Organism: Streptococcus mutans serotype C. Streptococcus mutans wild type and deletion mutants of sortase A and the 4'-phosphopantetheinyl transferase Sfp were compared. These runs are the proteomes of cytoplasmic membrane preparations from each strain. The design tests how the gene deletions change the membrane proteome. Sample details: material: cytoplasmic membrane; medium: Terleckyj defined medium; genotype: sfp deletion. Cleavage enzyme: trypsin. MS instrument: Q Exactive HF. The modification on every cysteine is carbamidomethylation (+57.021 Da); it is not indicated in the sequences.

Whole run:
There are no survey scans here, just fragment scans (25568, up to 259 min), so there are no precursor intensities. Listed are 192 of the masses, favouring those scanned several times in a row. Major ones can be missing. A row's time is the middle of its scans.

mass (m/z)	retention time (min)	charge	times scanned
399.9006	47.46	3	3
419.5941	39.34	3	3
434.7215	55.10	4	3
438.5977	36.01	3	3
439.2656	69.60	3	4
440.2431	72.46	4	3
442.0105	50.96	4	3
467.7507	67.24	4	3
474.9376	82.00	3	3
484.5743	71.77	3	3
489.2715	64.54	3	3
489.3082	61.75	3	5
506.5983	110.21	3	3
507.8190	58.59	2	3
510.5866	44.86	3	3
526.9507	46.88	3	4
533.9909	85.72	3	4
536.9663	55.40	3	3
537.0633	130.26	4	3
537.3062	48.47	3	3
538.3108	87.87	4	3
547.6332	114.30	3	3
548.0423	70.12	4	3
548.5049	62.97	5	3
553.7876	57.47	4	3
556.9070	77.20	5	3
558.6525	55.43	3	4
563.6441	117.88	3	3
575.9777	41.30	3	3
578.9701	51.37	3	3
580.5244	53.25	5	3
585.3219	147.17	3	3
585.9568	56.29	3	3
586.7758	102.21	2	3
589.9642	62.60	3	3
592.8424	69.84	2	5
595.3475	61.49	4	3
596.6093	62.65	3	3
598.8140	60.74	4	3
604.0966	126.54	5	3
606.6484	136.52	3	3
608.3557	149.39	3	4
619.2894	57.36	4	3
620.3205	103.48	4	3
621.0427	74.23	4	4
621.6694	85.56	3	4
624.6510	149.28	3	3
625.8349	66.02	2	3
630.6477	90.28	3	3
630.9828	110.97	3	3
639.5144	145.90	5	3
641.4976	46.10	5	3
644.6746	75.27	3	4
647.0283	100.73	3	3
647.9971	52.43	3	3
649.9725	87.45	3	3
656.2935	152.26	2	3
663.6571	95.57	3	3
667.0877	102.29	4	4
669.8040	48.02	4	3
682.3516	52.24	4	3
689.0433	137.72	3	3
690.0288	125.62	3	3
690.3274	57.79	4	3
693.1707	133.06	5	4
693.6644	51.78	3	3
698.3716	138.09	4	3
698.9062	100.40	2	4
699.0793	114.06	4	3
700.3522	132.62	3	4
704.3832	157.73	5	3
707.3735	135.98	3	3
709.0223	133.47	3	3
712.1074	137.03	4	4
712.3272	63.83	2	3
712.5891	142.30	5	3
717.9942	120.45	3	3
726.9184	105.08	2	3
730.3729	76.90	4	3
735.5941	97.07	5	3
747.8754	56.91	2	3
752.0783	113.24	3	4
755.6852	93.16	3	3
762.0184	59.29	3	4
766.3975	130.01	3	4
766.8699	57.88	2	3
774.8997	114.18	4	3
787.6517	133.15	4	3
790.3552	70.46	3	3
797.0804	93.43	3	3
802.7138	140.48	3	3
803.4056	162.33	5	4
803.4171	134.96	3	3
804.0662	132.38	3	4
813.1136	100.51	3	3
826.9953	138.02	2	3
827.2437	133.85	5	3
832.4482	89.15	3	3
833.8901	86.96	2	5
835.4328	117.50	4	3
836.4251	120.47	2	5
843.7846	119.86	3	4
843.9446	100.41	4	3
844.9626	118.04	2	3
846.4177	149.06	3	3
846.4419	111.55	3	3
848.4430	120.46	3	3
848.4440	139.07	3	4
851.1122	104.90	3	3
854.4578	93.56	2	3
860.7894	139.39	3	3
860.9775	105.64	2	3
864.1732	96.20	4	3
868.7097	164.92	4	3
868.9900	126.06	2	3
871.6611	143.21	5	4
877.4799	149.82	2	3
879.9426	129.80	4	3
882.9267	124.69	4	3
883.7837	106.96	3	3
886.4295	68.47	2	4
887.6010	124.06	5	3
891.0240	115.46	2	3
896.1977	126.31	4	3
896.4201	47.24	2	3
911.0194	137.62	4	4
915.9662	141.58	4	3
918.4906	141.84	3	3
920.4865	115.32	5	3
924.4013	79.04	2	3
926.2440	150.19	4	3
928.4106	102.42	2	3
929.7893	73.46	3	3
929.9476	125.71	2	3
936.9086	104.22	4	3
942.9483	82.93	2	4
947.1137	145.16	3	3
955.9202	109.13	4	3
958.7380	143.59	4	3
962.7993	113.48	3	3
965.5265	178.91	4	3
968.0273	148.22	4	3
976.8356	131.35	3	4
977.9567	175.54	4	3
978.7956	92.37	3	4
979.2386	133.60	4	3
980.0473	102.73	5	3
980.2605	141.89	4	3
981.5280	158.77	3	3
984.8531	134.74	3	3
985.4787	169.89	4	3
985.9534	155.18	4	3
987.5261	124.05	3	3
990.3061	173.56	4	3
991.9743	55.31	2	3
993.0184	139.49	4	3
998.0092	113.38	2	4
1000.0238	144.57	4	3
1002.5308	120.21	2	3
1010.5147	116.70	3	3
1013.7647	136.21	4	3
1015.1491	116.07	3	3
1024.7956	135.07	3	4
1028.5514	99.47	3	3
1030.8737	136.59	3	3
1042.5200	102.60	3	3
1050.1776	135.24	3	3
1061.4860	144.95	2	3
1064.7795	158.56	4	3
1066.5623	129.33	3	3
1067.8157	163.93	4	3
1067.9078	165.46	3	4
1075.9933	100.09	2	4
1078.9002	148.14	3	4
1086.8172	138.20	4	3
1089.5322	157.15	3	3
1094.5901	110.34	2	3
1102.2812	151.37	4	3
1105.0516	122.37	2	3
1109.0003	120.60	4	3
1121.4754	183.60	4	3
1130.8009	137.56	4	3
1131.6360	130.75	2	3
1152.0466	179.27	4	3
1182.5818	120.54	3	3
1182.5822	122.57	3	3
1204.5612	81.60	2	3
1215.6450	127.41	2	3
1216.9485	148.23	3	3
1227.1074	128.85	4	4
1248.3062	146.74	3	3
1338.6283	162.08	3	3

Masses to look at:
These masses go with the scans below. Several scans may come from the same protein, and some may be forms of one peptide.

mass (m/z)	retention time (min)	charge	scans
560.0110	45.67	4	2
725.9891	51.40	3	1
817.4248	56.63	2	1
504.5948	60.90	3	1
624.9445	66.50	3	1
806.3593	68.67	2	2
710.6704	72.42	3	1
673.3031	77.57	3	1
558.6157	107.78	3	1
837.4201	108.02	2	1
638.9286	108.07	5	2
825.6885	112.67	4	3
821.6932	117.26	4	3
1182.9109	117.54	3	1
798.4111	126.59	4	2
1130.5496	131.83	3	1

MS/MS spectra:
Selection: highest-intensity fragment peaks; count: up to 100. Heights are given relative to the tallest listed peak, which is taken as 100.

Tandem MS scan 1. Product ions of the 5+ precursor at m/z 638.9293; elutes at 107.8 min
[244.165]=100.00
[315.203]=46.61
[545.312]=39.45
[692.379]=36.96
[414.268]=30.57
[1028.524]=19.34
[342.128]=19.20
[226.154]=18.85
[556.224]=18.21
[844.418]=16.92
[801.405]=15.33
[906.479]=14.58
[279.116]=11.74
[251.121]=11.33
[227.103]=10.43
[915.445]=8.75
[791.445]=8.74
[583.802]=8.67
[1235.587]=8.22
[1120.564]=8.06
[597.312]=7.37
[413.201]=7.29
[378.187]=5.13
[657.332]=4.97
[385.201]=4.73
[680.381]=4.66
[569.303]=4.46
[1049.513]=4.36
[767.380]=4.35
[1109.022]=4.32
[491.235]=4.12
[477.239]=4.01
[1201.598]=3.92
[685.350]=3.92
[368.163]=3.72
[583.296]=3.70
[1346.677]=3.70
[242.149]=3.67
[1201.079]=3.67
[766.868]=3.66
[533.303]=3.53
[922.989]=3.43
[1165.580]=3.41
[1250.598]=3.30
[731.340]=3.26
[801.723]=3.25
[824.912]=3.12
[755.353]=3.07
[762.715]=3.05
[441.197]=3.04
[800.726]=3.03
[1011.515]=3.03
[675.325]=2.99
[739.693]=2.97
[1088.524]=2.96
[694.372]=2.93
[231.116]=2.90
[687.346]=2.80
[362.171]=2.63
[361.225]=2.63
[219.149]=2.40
Ranking:
* ALGFAHGFNIHFGYIKAPEDVDVFMVAPK (confident)
Source protein: Ketol-acid reductoisomerase (NADP(+)) (ilvC, Q8DW43)
Peak identities:
244.17	y2
315.20	y3
545.31	y5
692.38	y6
414.27	y4
1028.52	b10
342.13	int(PED)
226.15	y2-H2O
556.22	int(PEDVD)
801.41	b8
906.48	y8
279.12	int(FM)
251.12	int(FM-CO)
227.10	int(PE)
915.45	b9
791.45	y7
1120.56	y10
597.31	b6
378.19	int(VFM)
685.35	b13++
583.30	b11++
1346.68	y12
242.15	b3
766.87	b14++
922.99	b17++
1165.58	b11
441.20	int(PEDV)
800.73	b22+++
1011.52	b10-NH3
231.12	int(MV)
362.17	int(DVF)

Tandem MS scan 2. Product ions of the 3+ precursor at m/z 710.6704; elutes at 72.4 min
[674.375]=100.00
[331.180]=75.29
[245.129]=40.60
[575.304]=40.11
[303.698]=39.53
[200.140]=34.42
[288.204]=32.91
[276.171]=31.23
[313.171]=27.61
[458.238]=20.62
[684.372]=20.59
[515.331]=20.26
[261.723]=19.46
Ranking:
* KAMPFVNQNDDDAFKIYN (fairly confident)
Source protein: Ketol-acid reductoisomerase (NADP(+)) (ilvC, Q8DW43)
Peak identities:
674.38	b6
331.18	b3
245.13	int(PF)
575.30	b5
200.14	b2
276.17	int(FK)
313.17	b3-H2O
458.24	int(PFVN)
684.37	y5

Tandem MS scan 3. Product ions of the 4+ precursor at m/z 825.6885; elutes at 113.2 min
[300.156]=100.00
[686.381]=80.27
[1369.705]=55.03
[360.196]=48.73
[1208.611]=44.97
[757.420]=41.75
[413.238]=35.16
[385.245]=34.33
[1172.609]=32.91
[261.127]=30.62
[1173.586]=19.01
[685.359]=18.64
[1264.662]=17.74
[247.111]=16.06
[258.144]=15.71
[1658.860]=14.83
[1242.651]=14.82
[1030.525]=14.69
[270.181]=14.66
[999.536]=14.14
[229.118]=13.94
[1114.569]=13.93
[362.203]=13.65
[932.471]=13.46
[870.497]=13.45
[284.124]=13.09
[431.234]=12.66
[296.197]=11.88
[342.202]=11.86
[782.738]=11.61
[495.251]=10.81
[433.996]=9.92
Ranking:
* LADIIM[Oxidation]VLAPDEIQKDIYKDEIAPNLSAGK (fairly confident)
Source protein: Ketol-acid reductoisomerase (NADP(+)) (ilvC, Q8DW43)
Peak identities:
300.16	b3
686.38	y7
360.20	int(IM[Oxidation]V)
757.42	y8
413.24	b4
385.25	a4
1172.61	y21++
261.13	int(IM[Oxidation])
1264.66	y23++
247.11	int(M[Oxidation]V)
258.14	y3-NH3
1242.65	y12
999.54	y10
229.12	int(DI)
1114.57	y11
362.20	y4
870.50	y9
284.12	int(APD)
431.23	int(M[Oxidation]VLA)
342.20	int(DII)

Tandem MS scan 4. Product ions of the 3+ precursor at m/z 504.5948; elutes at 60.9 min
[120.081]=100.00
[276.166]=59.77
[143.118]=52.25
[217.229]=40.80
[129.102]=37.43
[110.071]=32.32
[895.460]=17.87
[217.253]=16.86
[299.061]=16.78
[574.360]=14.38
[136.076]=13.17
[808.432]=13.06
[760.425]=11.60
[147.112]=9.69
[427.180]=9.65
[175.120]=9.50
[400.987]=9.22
Ranking:
* KEFEAFGETLNVK (fairly confident)
Source protein: UPF0237 protein SMU_72 (SMU_72, Q8DWH8)
Peak identities:
120.08	Imm-F
129.10	y1-H2O
574.36	y5
760.43	y7
147.11	y1

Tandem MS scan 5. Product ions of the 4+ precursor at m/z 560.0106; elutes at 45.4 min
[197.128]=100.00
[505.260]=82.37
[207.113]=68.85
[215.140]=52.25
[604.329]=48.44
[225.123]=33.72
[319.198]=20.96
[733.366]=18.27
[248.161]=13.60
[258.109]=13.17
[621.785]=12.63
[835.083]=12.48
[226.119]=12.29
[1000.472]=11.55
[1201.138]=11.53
Ranking:
* SFDKAKEDGFDTYEVGEATK (fairly confident)
Source protein: Ketol-acid reductoisomerase (NADP(+)) (ilvC, Q8DW43)
Peak identities:
505.26	y5
207.11	a2
604.33	y6
319.20	y3
733.37	y7
248.16	y2
258.11	int(GEA)
621.79	y11-NH3++

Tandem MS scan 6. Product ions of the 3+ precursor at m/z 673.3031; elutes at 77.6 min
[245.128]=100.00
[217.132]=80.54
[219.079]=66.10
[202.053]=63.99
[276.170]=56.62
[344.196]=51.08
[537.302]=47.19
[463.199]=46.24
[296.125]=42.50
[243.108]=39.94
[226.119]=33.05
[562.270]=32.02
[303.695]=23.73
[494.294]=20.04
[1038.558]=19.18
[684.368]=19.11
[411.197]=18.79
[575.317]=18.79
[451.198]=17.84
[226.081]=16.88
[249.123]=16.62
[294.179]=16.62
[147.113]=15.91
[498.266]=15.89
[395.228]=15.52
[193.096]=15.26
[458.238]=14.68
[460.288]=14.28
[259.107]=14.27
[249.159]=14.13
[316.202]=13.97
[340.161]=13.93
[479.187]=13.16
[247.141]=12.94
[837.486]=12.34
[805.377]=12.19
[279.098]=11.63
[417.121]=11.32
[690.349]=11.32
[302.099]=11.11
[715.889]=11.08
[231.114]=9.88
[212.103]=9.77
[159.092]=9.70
Against scan 2, this peptide measures about 112.10 Da lighter. The peaks in common include scan 2's y5. Moved by the same mass: that scan's b3 to 219.08 (b2 here), b5 to 463.20 (b4 here), b6 to 562.27 (b5 here).
Ranking:
* AM[Oxidation]PFVNQNDDDAFKIYN (fairly confident)
Source protein: Ketol-acid reductoisomerase (NADP(+)) (ilvC, Q8DW43)
Peak identities:
219.08	b2
344.20	int(PFV)
537.30	y4
463.20	b4
296.13	y2
562.27	b5
684.37	y5
458.24	int(PFVN)
460.29	int(AFKI)
279.10	y2-NH3
302.10	int(DDA)

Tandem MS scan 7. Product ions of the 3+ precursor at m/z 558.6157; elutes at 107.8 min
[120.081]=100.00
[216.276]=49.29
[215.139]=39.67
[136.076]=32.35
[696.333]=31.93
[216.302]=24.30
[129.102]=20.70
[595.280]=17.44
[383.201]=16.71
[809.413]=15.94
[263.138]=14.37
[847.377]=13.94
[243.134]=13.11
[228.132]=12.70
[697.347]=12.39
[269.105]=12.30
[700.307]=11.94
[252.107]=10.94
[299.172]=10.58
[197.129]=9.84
Ranking:
* INIQSSAIFDAMHNL (fairly confident)
Source protein: UPF0237 protein SMU_72 (SMU_72, Q8DWH8)
Peak identities:
120.08	Imm-F
383.20	y3
847.38	y7
228.13	b2
697.35	b7-NH3
700.31	y6

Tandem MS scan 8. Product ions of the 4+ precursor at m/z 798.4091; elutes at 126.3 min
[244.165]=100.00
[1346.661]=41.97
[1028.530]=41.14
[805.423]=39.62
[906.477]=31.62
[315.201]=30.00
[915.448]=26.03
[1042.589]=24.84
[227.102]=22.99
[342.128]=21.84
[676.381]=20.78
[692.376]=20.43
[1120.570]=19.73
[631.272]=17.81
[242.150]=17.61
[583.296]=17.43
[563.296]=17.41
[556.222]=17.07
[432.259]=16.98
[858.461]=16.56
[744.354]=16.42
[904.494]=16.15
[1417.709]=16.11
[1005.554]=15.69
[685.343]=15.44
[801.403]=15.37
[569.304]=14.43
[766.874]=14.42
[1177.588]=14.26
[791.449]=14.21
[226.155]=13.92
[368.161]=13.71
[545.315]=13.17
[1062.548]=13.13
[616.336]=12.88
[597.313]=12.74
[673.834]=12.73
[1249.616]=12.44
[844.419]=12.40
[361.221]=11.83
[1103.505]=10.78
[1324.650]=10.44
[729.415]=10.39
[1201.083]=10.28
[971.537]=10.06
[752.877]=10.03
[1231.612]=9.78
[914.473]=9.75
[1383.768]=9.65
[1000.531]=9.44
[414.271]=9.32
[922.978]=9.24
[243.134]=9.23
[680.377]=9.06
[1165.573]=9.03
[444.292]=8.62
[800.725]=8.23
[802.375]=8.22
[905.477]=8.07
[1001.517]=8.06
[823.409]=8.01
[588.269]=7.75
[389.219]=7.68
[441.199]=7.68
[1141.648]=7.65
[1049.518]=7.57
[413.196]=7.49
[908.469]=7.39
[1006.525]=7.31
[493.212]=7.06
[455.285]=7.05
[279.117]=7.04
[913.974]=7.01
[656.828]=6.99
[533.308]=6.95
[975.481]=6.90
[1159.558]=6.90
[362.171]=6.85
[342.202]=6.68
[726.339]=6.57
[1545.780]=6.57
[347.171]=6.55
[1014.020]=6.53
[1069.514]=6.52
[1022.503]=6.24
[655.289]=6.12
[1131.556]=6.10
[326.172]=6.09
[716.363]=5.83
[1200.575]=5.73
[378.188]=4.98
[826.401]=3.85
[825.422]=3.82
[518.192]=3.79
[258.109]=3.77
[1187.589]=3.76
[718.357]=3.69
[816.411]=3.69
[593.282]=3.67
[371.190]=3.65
Same neutral mass as scan 1, at another charge, but 19 min later. Recurring here: that scan's y3, y4, y5, y6, y7, y8, y10 and y12.
Ranking:
* ALGFAHGFNIHFGYIKAPEDVDVFMVAPK (confident)
Source protein: Ketol-acid reductoisomerase (NADP(+)) (ilvC, Q8DW43)
Peak identities:
244.17	y2
1346.66	y12
1028.53	b10
906.48	y8
315.20	y3
915.45	b9
227.10	int(PE)
342.13	int(PED)
692.38	y6
1120.57	y10
242.15	b3
583.30	b11++
556.22	int(PEDVD)
1417.71	y13
1005.55	y9
685.34	b13++
801.40	b8
766.87	b14++
791.45	y7
226.16	y2-H2O
368.16	int(FGY)
545.32	y5
597.31	b6
673.83	y12++
1249.62	y11
361.22	a4
1201.08	b22++ iso1
1231.61	y11-H2O
914.47	b17-NH3++
1000.53	a10
414.27	y4
922.98	b17++
1165.57	b11
800.73	b22+++
823.41	b15++
389.22	b4
441.20	int(PEDV)
413.20	int(GFAH)
493.21	int(DVFM)
279.12	int(FM)
913.97	b17-H2O++
656.83	b12++
362.17	int(DVF)
1545.78	y14
655.29	int(PEDVDV)
1200.58	b22++
Another precursor seems to contribute: IMEQEIPEVFDGTVEIMSVAR [z=3] - y4 432.26, y5 563.30, b5 631.27, y6 676.38, b6 744.35, y7 805.42, y8 904.49, y11 1177.59, y12 1324.65

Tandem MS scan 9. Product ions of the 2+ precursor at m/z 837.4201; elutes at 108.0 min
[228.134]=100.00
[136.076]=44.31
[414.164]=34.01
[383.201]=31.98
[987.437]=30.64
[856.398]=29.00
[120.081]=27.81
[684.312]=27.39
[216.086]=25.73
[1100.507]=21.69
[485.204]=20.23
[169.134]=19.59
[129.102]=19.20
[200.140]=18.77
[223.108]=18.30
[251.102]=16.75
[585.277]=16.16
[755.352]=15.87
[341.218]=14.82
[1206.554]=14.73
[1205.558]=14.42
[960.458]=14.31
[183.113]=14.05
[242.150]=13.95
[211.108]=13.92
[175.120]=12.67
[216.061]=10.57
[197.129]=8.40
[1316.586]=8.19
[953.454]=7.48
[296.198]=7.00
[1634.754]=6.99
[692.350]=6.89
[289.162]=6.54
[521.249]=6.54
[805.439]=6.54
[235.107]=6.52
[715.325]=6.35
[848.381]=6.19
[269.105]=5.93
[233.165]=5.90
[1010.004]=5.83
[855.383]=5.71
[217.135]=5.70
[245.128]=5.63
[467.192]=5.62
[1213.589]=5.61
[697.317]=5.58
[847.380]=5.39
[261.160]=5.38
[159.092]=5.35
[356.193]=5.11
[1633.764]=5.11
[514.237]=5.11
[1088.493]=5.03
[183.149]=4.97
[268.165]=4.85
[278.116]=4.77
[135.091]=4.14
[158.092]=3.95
The same neutral mass as scan 7, in a different charge state and at about the same time. Recurring here: that scan's b2, y3 and y7.
Ranking:
* INIQSSAIFDAMHNL (confident)
Source protein: UPF0237 protein SMU_72 (SMU_72, Q8DWH8)
Peak identities:
228.13	b2
383.20	y3
120.08	Imm-F
1100.51	y10-H2O
200.14	a2
585.28	y5
341.22	b3
1206.55	y11 iso1
1205.56	y11
960.46	y8
211.11	b2-NH3
1316.59	y12-NH3
847.38	y7
356.19	int(NIQ)
514.24	y4

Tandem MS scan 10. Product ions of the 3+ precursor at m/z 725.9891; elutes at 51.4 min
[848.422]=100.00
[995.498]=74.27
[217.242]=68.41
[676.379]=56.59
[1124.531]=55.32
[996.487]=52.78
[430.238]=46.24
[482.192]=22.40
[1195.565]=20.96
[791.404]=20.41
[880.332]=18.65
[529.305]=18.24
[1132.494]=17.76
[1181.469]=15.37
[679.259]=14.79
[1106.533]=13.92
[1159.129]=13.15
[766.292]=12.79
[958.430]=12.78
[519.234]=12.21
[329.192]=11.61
Ranking:
* M[Oxidation]RQSCSNTAEFGDFVTGPR (confident)
Source protein: Ketol-acid reductoisomerase (NADP(+)) (ilvC, Q8DW43)
Peak identities:
848.42	y8
995.50	y9
676.38	y6
1124.53	y10
430.24	y4
482.19	b8-H2O++
1195.57	y11
791.40	y7
880.33	b7
529.31	y5
1181.47	b10
679.26	b5
1106.53	y10-H2O
766.29	b6
519.23	b4
329.19	y3

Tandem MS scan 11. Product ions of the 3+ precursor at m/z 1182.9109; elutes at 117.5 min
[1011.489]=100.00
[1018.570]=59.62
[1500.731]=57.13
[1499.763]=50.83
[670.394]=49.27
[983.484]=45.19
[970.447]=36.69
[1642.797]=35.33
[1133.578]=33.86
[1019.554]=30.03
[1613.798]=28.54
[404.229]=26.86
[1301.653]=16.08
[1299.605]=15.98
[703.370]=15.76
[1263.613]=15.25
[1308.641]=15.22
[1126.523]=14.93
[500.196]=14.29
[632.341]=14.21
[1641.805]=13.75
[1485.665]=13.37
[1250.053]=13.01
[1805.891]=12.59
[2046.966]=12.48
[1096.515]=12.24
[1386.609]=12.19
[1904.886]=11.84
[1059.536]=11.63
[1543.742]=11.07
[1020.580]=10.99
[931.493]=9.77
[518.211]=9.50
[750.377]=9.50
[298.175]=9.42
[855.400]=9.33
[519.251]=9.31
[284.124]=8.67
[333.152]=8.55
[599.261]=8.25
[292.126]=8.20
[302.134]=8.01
Ranking:
* RTYTEGFGVPSLYAVYQNPTGNAENIALDWAK with an M+1 precursor (doubtful)
* RTYTEGFGVPSLYAVYQ[Deamidated]NPTGNAENIALDWAK (doubtful)
Source protein: Ketol-acid reductoisomerase (NADP(+)) (ilvC, Q8DW43), if the peptide is right
Peak identities for the first candidate:
1011.49	b9
1499.76	y14
1642.80	b15 iso1
1613.80	y15
404.23	y3
1301.65	y12
1299.61	b24-H2O++
703.37	y6
1308.64	b12
632.34	y5
1641.81	b15
2046.97	b18
1904.89	y17
1059.54	y9
750.38	y14++
298.18	int(PSL)
855.40	b7
519.25	y4

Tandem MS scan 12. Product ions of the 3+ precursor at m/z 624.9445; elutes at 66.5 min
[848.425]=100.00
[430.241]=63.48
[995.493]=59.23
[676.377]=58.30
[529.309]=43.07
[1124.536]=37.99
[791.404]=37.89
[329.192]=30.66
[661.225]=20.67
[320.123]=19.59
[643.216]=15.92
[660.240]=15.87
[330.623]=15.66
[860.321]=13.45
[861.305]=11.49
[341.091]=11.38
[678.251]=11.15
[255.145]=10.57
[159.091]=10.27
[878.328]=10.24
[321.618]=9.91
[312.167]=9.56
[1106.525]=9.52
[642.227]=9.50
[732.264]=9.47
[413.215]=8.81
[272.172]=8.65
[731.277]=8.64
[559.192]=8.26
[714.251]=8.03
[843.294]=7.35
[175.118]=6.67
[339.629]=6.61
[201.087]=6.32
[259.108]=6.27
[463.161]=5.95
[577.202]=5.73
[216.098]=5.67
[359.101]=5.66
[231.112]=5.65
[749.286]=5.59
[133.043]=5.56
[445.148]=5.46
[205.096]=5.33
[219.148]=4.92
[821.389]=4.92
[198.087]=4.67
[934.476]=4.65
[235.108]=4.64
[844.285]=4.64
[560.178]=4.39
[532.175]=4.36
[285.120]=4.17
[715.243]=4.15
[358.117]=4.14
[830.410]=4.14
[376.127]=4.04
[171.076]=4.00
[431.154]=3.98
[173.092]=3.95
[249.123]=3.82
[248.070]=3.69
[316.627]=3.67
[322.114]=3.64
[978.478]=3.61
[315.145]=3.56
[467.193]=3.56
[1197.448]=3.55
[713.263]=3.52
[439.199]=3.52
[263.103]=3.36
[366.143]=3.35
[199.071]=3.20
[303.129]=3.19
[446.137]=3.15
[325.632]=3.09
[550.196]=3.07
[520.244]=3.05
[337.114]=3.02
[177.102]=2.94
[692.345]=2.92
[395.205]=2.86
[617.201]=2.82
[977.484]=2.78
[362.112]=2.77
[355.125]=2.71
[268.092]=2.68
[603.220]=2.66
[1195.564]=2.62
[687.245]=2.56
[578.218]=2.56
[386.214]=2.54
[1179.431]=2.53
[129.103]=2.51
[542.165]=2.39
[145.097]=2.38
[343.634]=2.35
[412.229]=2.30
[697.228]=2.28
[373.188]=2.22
Relative to scan 10, this peptide measures about 303.13 Da lighter. Recurring here: scan 10's y4, y5, y6, y7, y8, y9, y10 and y11. Shifted by that mass: scan 10's b4 to 216.10 (b2 here), b5 to 376.13 (b3 here), b6 to 463.16 (b4 here), b7 to 577.20 (b5 here), b10 to 878.33 (b8 here).
Ranking:
* QSCSNTAEFGDFVTGPR (confident)
Source protein: Ketol-acid reductoisomerase (NADP(+)) (ilvC, Q8DW43)
Peak identities:
848.43	y8
430.24	y4
995.49	y9
676.38	y6
529.31	y5
1124.54	y10
791.40	y7
329.19	y3
661.23	b6-NH3
320.12	int(FGD)
660.24	b6-H2O
860.32	b8-H2O
861.31	b8-NH3
678.25	b6
255.15	y2-NH3
878.33	b8
312.17	y3-NH3
1106.53	y10-H2O
732.26	b7-NH3
413.22	y4-NH3
272.17	y2
731.28	b7-H2O
559.19	b5-H2O
175.12	y1
201.09	int(AE)
463.16	b4
577.20	b5
216.10	b2
359.10	b3-NH3
749.29	b7
133.04	Imm-C(cam)
445.15	b4-H2O
205.10	int(FG)
198.09	b2-H2O
235.11	int(DF-CO)
560.18	b5-NH3
285.12	int(SNT-H2O)
358.12	b3-H2O
830.41	y8-H2O
376.13	b3
173.09	int(TA)
248.07	int(SC)
467.19	int(FGDF)
1197.45	b11
263.10	int(DF)
199.07	b2-NH3
303.13	int(SNT)
446.14	b4-NH3
177.10	int(FG-CO)
977.48	y9-H2O
362.11	int(CSN)
1195.56	y11
1179.43	b11-H2O
145.10	int(TA-CO)
412.23	y4-H2O

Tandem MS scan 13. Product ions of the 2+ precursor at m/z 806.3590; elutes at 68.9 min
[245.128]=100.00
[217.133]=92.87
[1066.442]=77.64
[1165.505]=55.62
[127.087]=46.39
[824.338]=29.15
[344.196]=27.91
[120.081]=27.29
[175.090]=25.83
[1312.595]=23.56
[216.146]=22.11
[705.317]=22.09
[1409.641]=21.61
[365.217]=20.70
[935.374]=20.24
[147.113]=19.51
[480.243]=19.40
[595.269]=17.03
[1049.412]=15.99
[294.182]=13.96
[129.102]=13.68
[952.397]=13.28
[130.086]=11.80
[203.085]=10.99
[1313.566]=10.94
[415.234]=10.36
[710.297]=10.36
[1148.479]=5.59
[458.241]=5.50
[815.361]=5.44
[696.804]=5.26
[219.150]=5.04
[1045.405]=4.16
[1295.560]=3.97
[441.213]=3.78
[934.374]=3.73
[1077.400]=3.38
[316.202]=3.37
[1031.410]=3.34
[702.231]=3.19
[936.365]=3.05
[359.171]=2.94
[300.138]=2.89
Ranking:
* AMPFVNQNDDDAFK (confident)
Source protein: Ketol-acid reductoisomerase (NADP(+)) (ilvC, Q8DW43)
Peak identities:
245.13	int(PF)
217.13	int(PF-CO)
1066.44	y9
1165.51	y10
824.34	y7
344.20	int(PFV)
120.08	Imm-F
175.09	a2
705.32	y12++
1409.64	y12
365.22	y3
935.37	y8-NH3
147.11	y1
480.24	y4
595.27	y5
1049.41	y9-NH3
294.18	y2
129.10	y1-H2O
952.40	y8
130.09	y1-NH3
203.09	b2
710.30	y6
1148.48	y10-NH3
458.24	int(PFVN)
696.80	y12-NH3++
1295.56	y11-NH3
300.14	b3

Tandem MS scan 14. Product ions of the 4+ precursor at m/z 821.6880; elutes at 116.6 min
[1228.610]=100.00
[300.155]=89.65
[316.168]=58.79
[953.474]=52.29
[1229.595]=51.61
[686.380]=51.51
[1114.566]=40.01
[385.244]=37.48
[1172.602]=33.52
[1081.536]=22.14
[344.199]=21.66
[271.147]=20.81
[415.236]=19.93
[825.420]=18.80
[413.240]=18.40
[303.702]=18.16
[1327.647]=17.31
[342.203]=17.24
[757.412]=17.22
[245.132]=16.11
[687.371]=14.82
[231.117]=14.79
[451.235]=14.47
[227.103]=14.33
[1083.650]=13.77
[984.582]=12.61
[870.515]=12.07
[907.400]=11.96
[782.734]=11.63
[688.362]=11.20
Compared with scan 3, the neutral mass is about 16.00 Da lighter. The peaks in common include scan 3's b3, b4, y7, y8, y9, y11 and y21++.
Ranking:
* LADIIMVLAPDEIQKDIYKDEIAPNLSAGK (tentative)
Source protein: Ketol-acid reductoisomerase (NADP(+)) (ilvC, Q8DW43), if the peptide is right
Peak identities:
300.16	b3
686.38	y7
1114.57	y11
385.24	a4
1172.60	y21++
344.20	y4-H2O
413.24	b4
342.20	int(DII)
757.41	y8
870.52	y9
Another precursor seems to contribute: LAMVFQQFNLFER [z=2] - b3 316.17, b4 415.24, y6 825.42, y8 1081.54, y9 1228.61

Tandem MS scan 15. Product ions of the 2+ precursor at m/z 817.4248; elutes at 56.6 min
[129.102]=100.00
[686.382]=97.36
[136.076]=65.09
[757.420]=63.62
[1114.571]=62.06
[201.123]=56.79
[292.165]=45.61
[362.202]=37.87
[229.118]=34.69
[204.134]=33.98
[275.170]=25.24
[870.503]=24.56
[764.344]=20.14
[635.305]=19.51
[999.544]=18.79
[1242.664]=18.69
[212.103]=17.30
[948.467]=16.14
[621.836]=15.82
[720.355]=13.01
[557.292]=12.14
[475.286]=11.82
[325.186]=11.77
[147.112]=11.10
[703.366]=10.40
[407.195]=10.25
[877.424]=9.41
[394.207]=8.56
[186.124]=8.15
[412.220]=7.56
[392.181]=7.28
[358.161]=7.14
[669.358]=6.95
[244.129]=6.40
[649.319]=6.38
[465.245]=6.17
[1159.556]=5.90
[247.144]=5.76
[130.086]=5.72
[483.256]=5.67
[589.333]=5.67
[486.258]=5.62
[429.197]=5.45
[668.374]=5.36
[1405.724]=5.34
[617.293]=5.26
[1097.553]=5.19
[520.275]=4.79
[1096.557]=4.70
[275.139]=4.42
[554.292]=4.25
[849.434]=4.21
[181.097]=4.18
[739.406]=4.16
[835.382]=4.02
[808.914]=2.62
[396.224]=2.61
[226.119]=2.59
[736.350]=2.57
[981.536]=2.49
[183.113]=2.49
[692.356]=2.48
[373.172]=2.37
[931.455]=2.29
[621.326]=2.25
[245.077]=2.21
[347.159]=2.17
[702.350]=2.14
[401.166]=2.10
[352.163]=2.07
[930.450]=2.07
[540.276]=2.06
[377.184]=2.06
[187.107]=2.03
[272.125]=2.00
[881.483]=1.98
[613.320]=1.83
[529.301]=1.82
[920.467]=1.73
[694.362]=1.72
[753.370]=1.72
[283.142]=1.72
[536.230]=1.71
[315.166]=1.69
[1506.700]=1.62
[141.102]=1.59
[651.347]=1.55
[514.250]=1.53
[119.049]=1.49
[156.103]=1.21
Compared with scan 3, this peptide measures about 1665.89 Da lighter. The peaks in common include that scan's y4, y7, y8, y9, y10, y11 and y12.
Ranking:
* DIYKDEIAPNLSAGK (confident)
Source protein: Ketol-acid reductoisomerase (NADP(+)) (ilvC, Q8DW43)
Peak identities:
129.10	y1-H2O
686.38	y7
136.08	Imm-Y
757.42	y8
1114.57	y11
201.12	a2
292.17	int(YK)
362.20	y4
229.12	b2
204.13	y2
275.17	y3
870.50	y9
764.34	b6
635.31	b5
999.54	y10
1242.66	y12
212.10	int(PN)
948.47	b8
621.84	y12++
475.29	y5
325.19	int(PNL)
147.11	y1
703.37	y13++
407.20	int(YKD)
877.42	b7
186.12	y2-H2O
412.22	int(PNLS)
392.18	b3
358.16	int(DEI)
669.36	y7-NH3
244.13	int(KD)
1159.56	b10
130.09	y1-NH3
483.26	int(PNLSA)
589.33	y6
486.26	int(KDEI)
429.20	int(DEIA)
668.37	y7-H2O
1405.72	y13
617.29	b5-H2O
1097.55	y11-NH3
520.28	b4
1096.56	y11-H2O
849.43	a7
739.41	y8-H2O
808.91	precursor-NH3++
396.22	int(IAPN)
736.35	a6
981.54	y10-H2O
373.17	int(KDE)
931.46	b8-H2O iso1
245.08	int(DE)
930.45	b8-H2O
540.28	int(PNLSAG)
187.11	y2-NH3
613.32	y12-NH3++
920.47	a8
694.36	y13-H2O++
283.14	int(APN)
536.23	int(YKDE)
315.17	int(NLS)

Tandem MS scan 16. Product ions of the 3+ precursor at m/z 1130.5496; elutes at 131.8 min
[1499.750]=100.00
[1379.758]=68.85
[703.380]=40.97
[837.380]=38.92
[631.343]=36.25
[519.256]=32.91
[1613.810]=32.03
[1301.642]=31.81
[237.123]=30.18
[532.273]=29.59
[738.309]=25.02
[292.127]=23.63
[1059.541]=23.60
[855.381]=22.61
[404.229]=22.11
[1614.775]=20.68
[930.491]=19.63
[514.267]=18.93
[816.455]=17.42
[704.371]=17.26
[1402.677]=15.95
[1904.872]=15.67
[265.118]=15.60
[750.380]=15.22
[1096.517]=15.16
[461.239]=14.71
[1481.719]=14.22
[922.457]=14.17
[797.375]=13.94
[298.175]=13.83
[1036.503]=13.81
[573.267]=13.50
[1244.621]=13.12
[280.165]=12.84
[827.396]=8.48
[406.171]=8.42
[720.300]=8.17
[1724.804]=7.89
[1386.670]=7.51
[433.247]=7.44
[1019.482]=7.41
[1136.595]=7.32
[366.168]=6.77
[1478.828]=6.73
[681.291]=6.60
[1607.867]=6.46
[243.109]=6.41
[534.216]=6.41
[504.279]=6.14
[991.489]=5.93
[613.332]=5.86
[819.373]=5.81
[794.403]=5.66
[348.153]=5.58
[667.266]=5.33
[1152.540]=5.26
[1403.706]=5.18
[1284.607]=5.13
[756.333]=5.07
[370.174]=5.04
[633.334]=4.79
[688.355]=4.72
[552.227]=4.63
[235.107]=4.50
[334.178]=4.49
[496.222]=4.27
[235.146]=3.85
Ranking:
* TYTEGFGVPSLYAVYQNPTGNAENIALDWAK (confident)
Source protein: Ketol-acid reductoisomerase (NADP(+)) (ilvC, Q8DW43)
Peak identities:
1499.75	y14
703.38	y6
837.38	b8-H2O
631.34	int(PSLYAV)
519.26	y4
1613.81	y15
1301.64	y12
237.12	a2
532.27	int(PSLYA)
738.31	b7-H2O
292.13	int(YQ)
1059.54	y9
855.38	b8
404.23	y3
930.49	y8
816.46	y7
1402.68	y13
265.12	b2
750.38	y14++
461.24	int(PSLY)
1481.72	y14-H2O
298.18	int(PSL)
1244.62	y11
280.17	int(PSL-H2O)
827.40	a8
406.17	int(YQN)
1724.80	y16-NH3
1386.67	b13
366.17	b3
681.29	b6-H2O
243.11	int(QN)
534.22	b5-H2O
348.15	b3-H2O
1152.54	b11
1284.61	y12-NH3
756.33	b7
370.17	int(NPTG)
552.23	b5
235.11	int(YA)
334.18	int(YAV)

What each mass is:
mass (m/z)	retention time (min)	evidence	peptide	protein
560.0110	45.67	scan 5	SFDKAKEDGFDTYEVGEATK	ilvC
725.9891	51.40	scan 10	M[Oxidation]RQSCSNTAEFGDFVTGPR	ilvC
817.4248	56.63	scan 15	DIYKDEIAPNLSAGK	ilvC
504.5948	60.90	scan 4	KEFEAFGETLNVK	SMU_72
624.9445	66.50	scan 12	QSCSNTAEFGDFVTGPR	ilvC
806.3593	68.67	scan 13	AMPFVNQNDDDAFK	ilvC
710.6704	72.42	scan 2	KAMPFVNQNDDDAFKIYN	ilvC
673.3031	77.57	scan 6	AM[Oxidation]PFVNQNDDDAFKIYN	ilvC
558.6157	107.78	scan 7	INIQSSAIFDAMHNL	SMU_72
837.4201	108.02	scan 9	INIQSSAIFDAMHNL	SMU_72
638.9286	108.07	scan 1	ALGFAHGFNIHFGYIKAPEDVDVFMVAPK	ilvC
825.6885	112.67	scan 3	LADIIM[Oxidation]VLAPDEIQKDIYKDEIAPNLSAGK	ilvC
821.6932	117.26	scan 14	LADIIMVLAPDEIQKDIYKDEIAPNLSAGK (uncertain)	ilvC, if the peptide is right
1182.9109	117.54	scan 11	RTYTEGFGVPSLYAVYQNPTGNAENIALDWAK with an M+1 precursor (only a guess)	ilvC, if the peptide is right
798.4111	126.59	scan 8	ALGFAHGFNIHFGYIKAPEDVDVFMVAPK	ilvC
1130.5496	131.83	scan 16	TYTEGFGVPSLYAVYQNPTGNAENIALDWAK	ilvC

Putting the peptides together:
- Scans 1, 2, 3, 5, 6, 8, 10, 12, 13, 15 and 16: 10 peptides of Ketol-acid reductoisomerase (NADP(+)) (ilvC, Q8DW43). These scans cover residues 53-131, 140-170, 247-265 and 323-340 of its 340 residues. Scans 11 and 14 may belong here too.
- Scans 4, 7 and 9: 2 peptides of UPF0237 protein SMU_72 (SMU_72, Q8DWH8). These scans cover residues 61-88 of its 88 residues.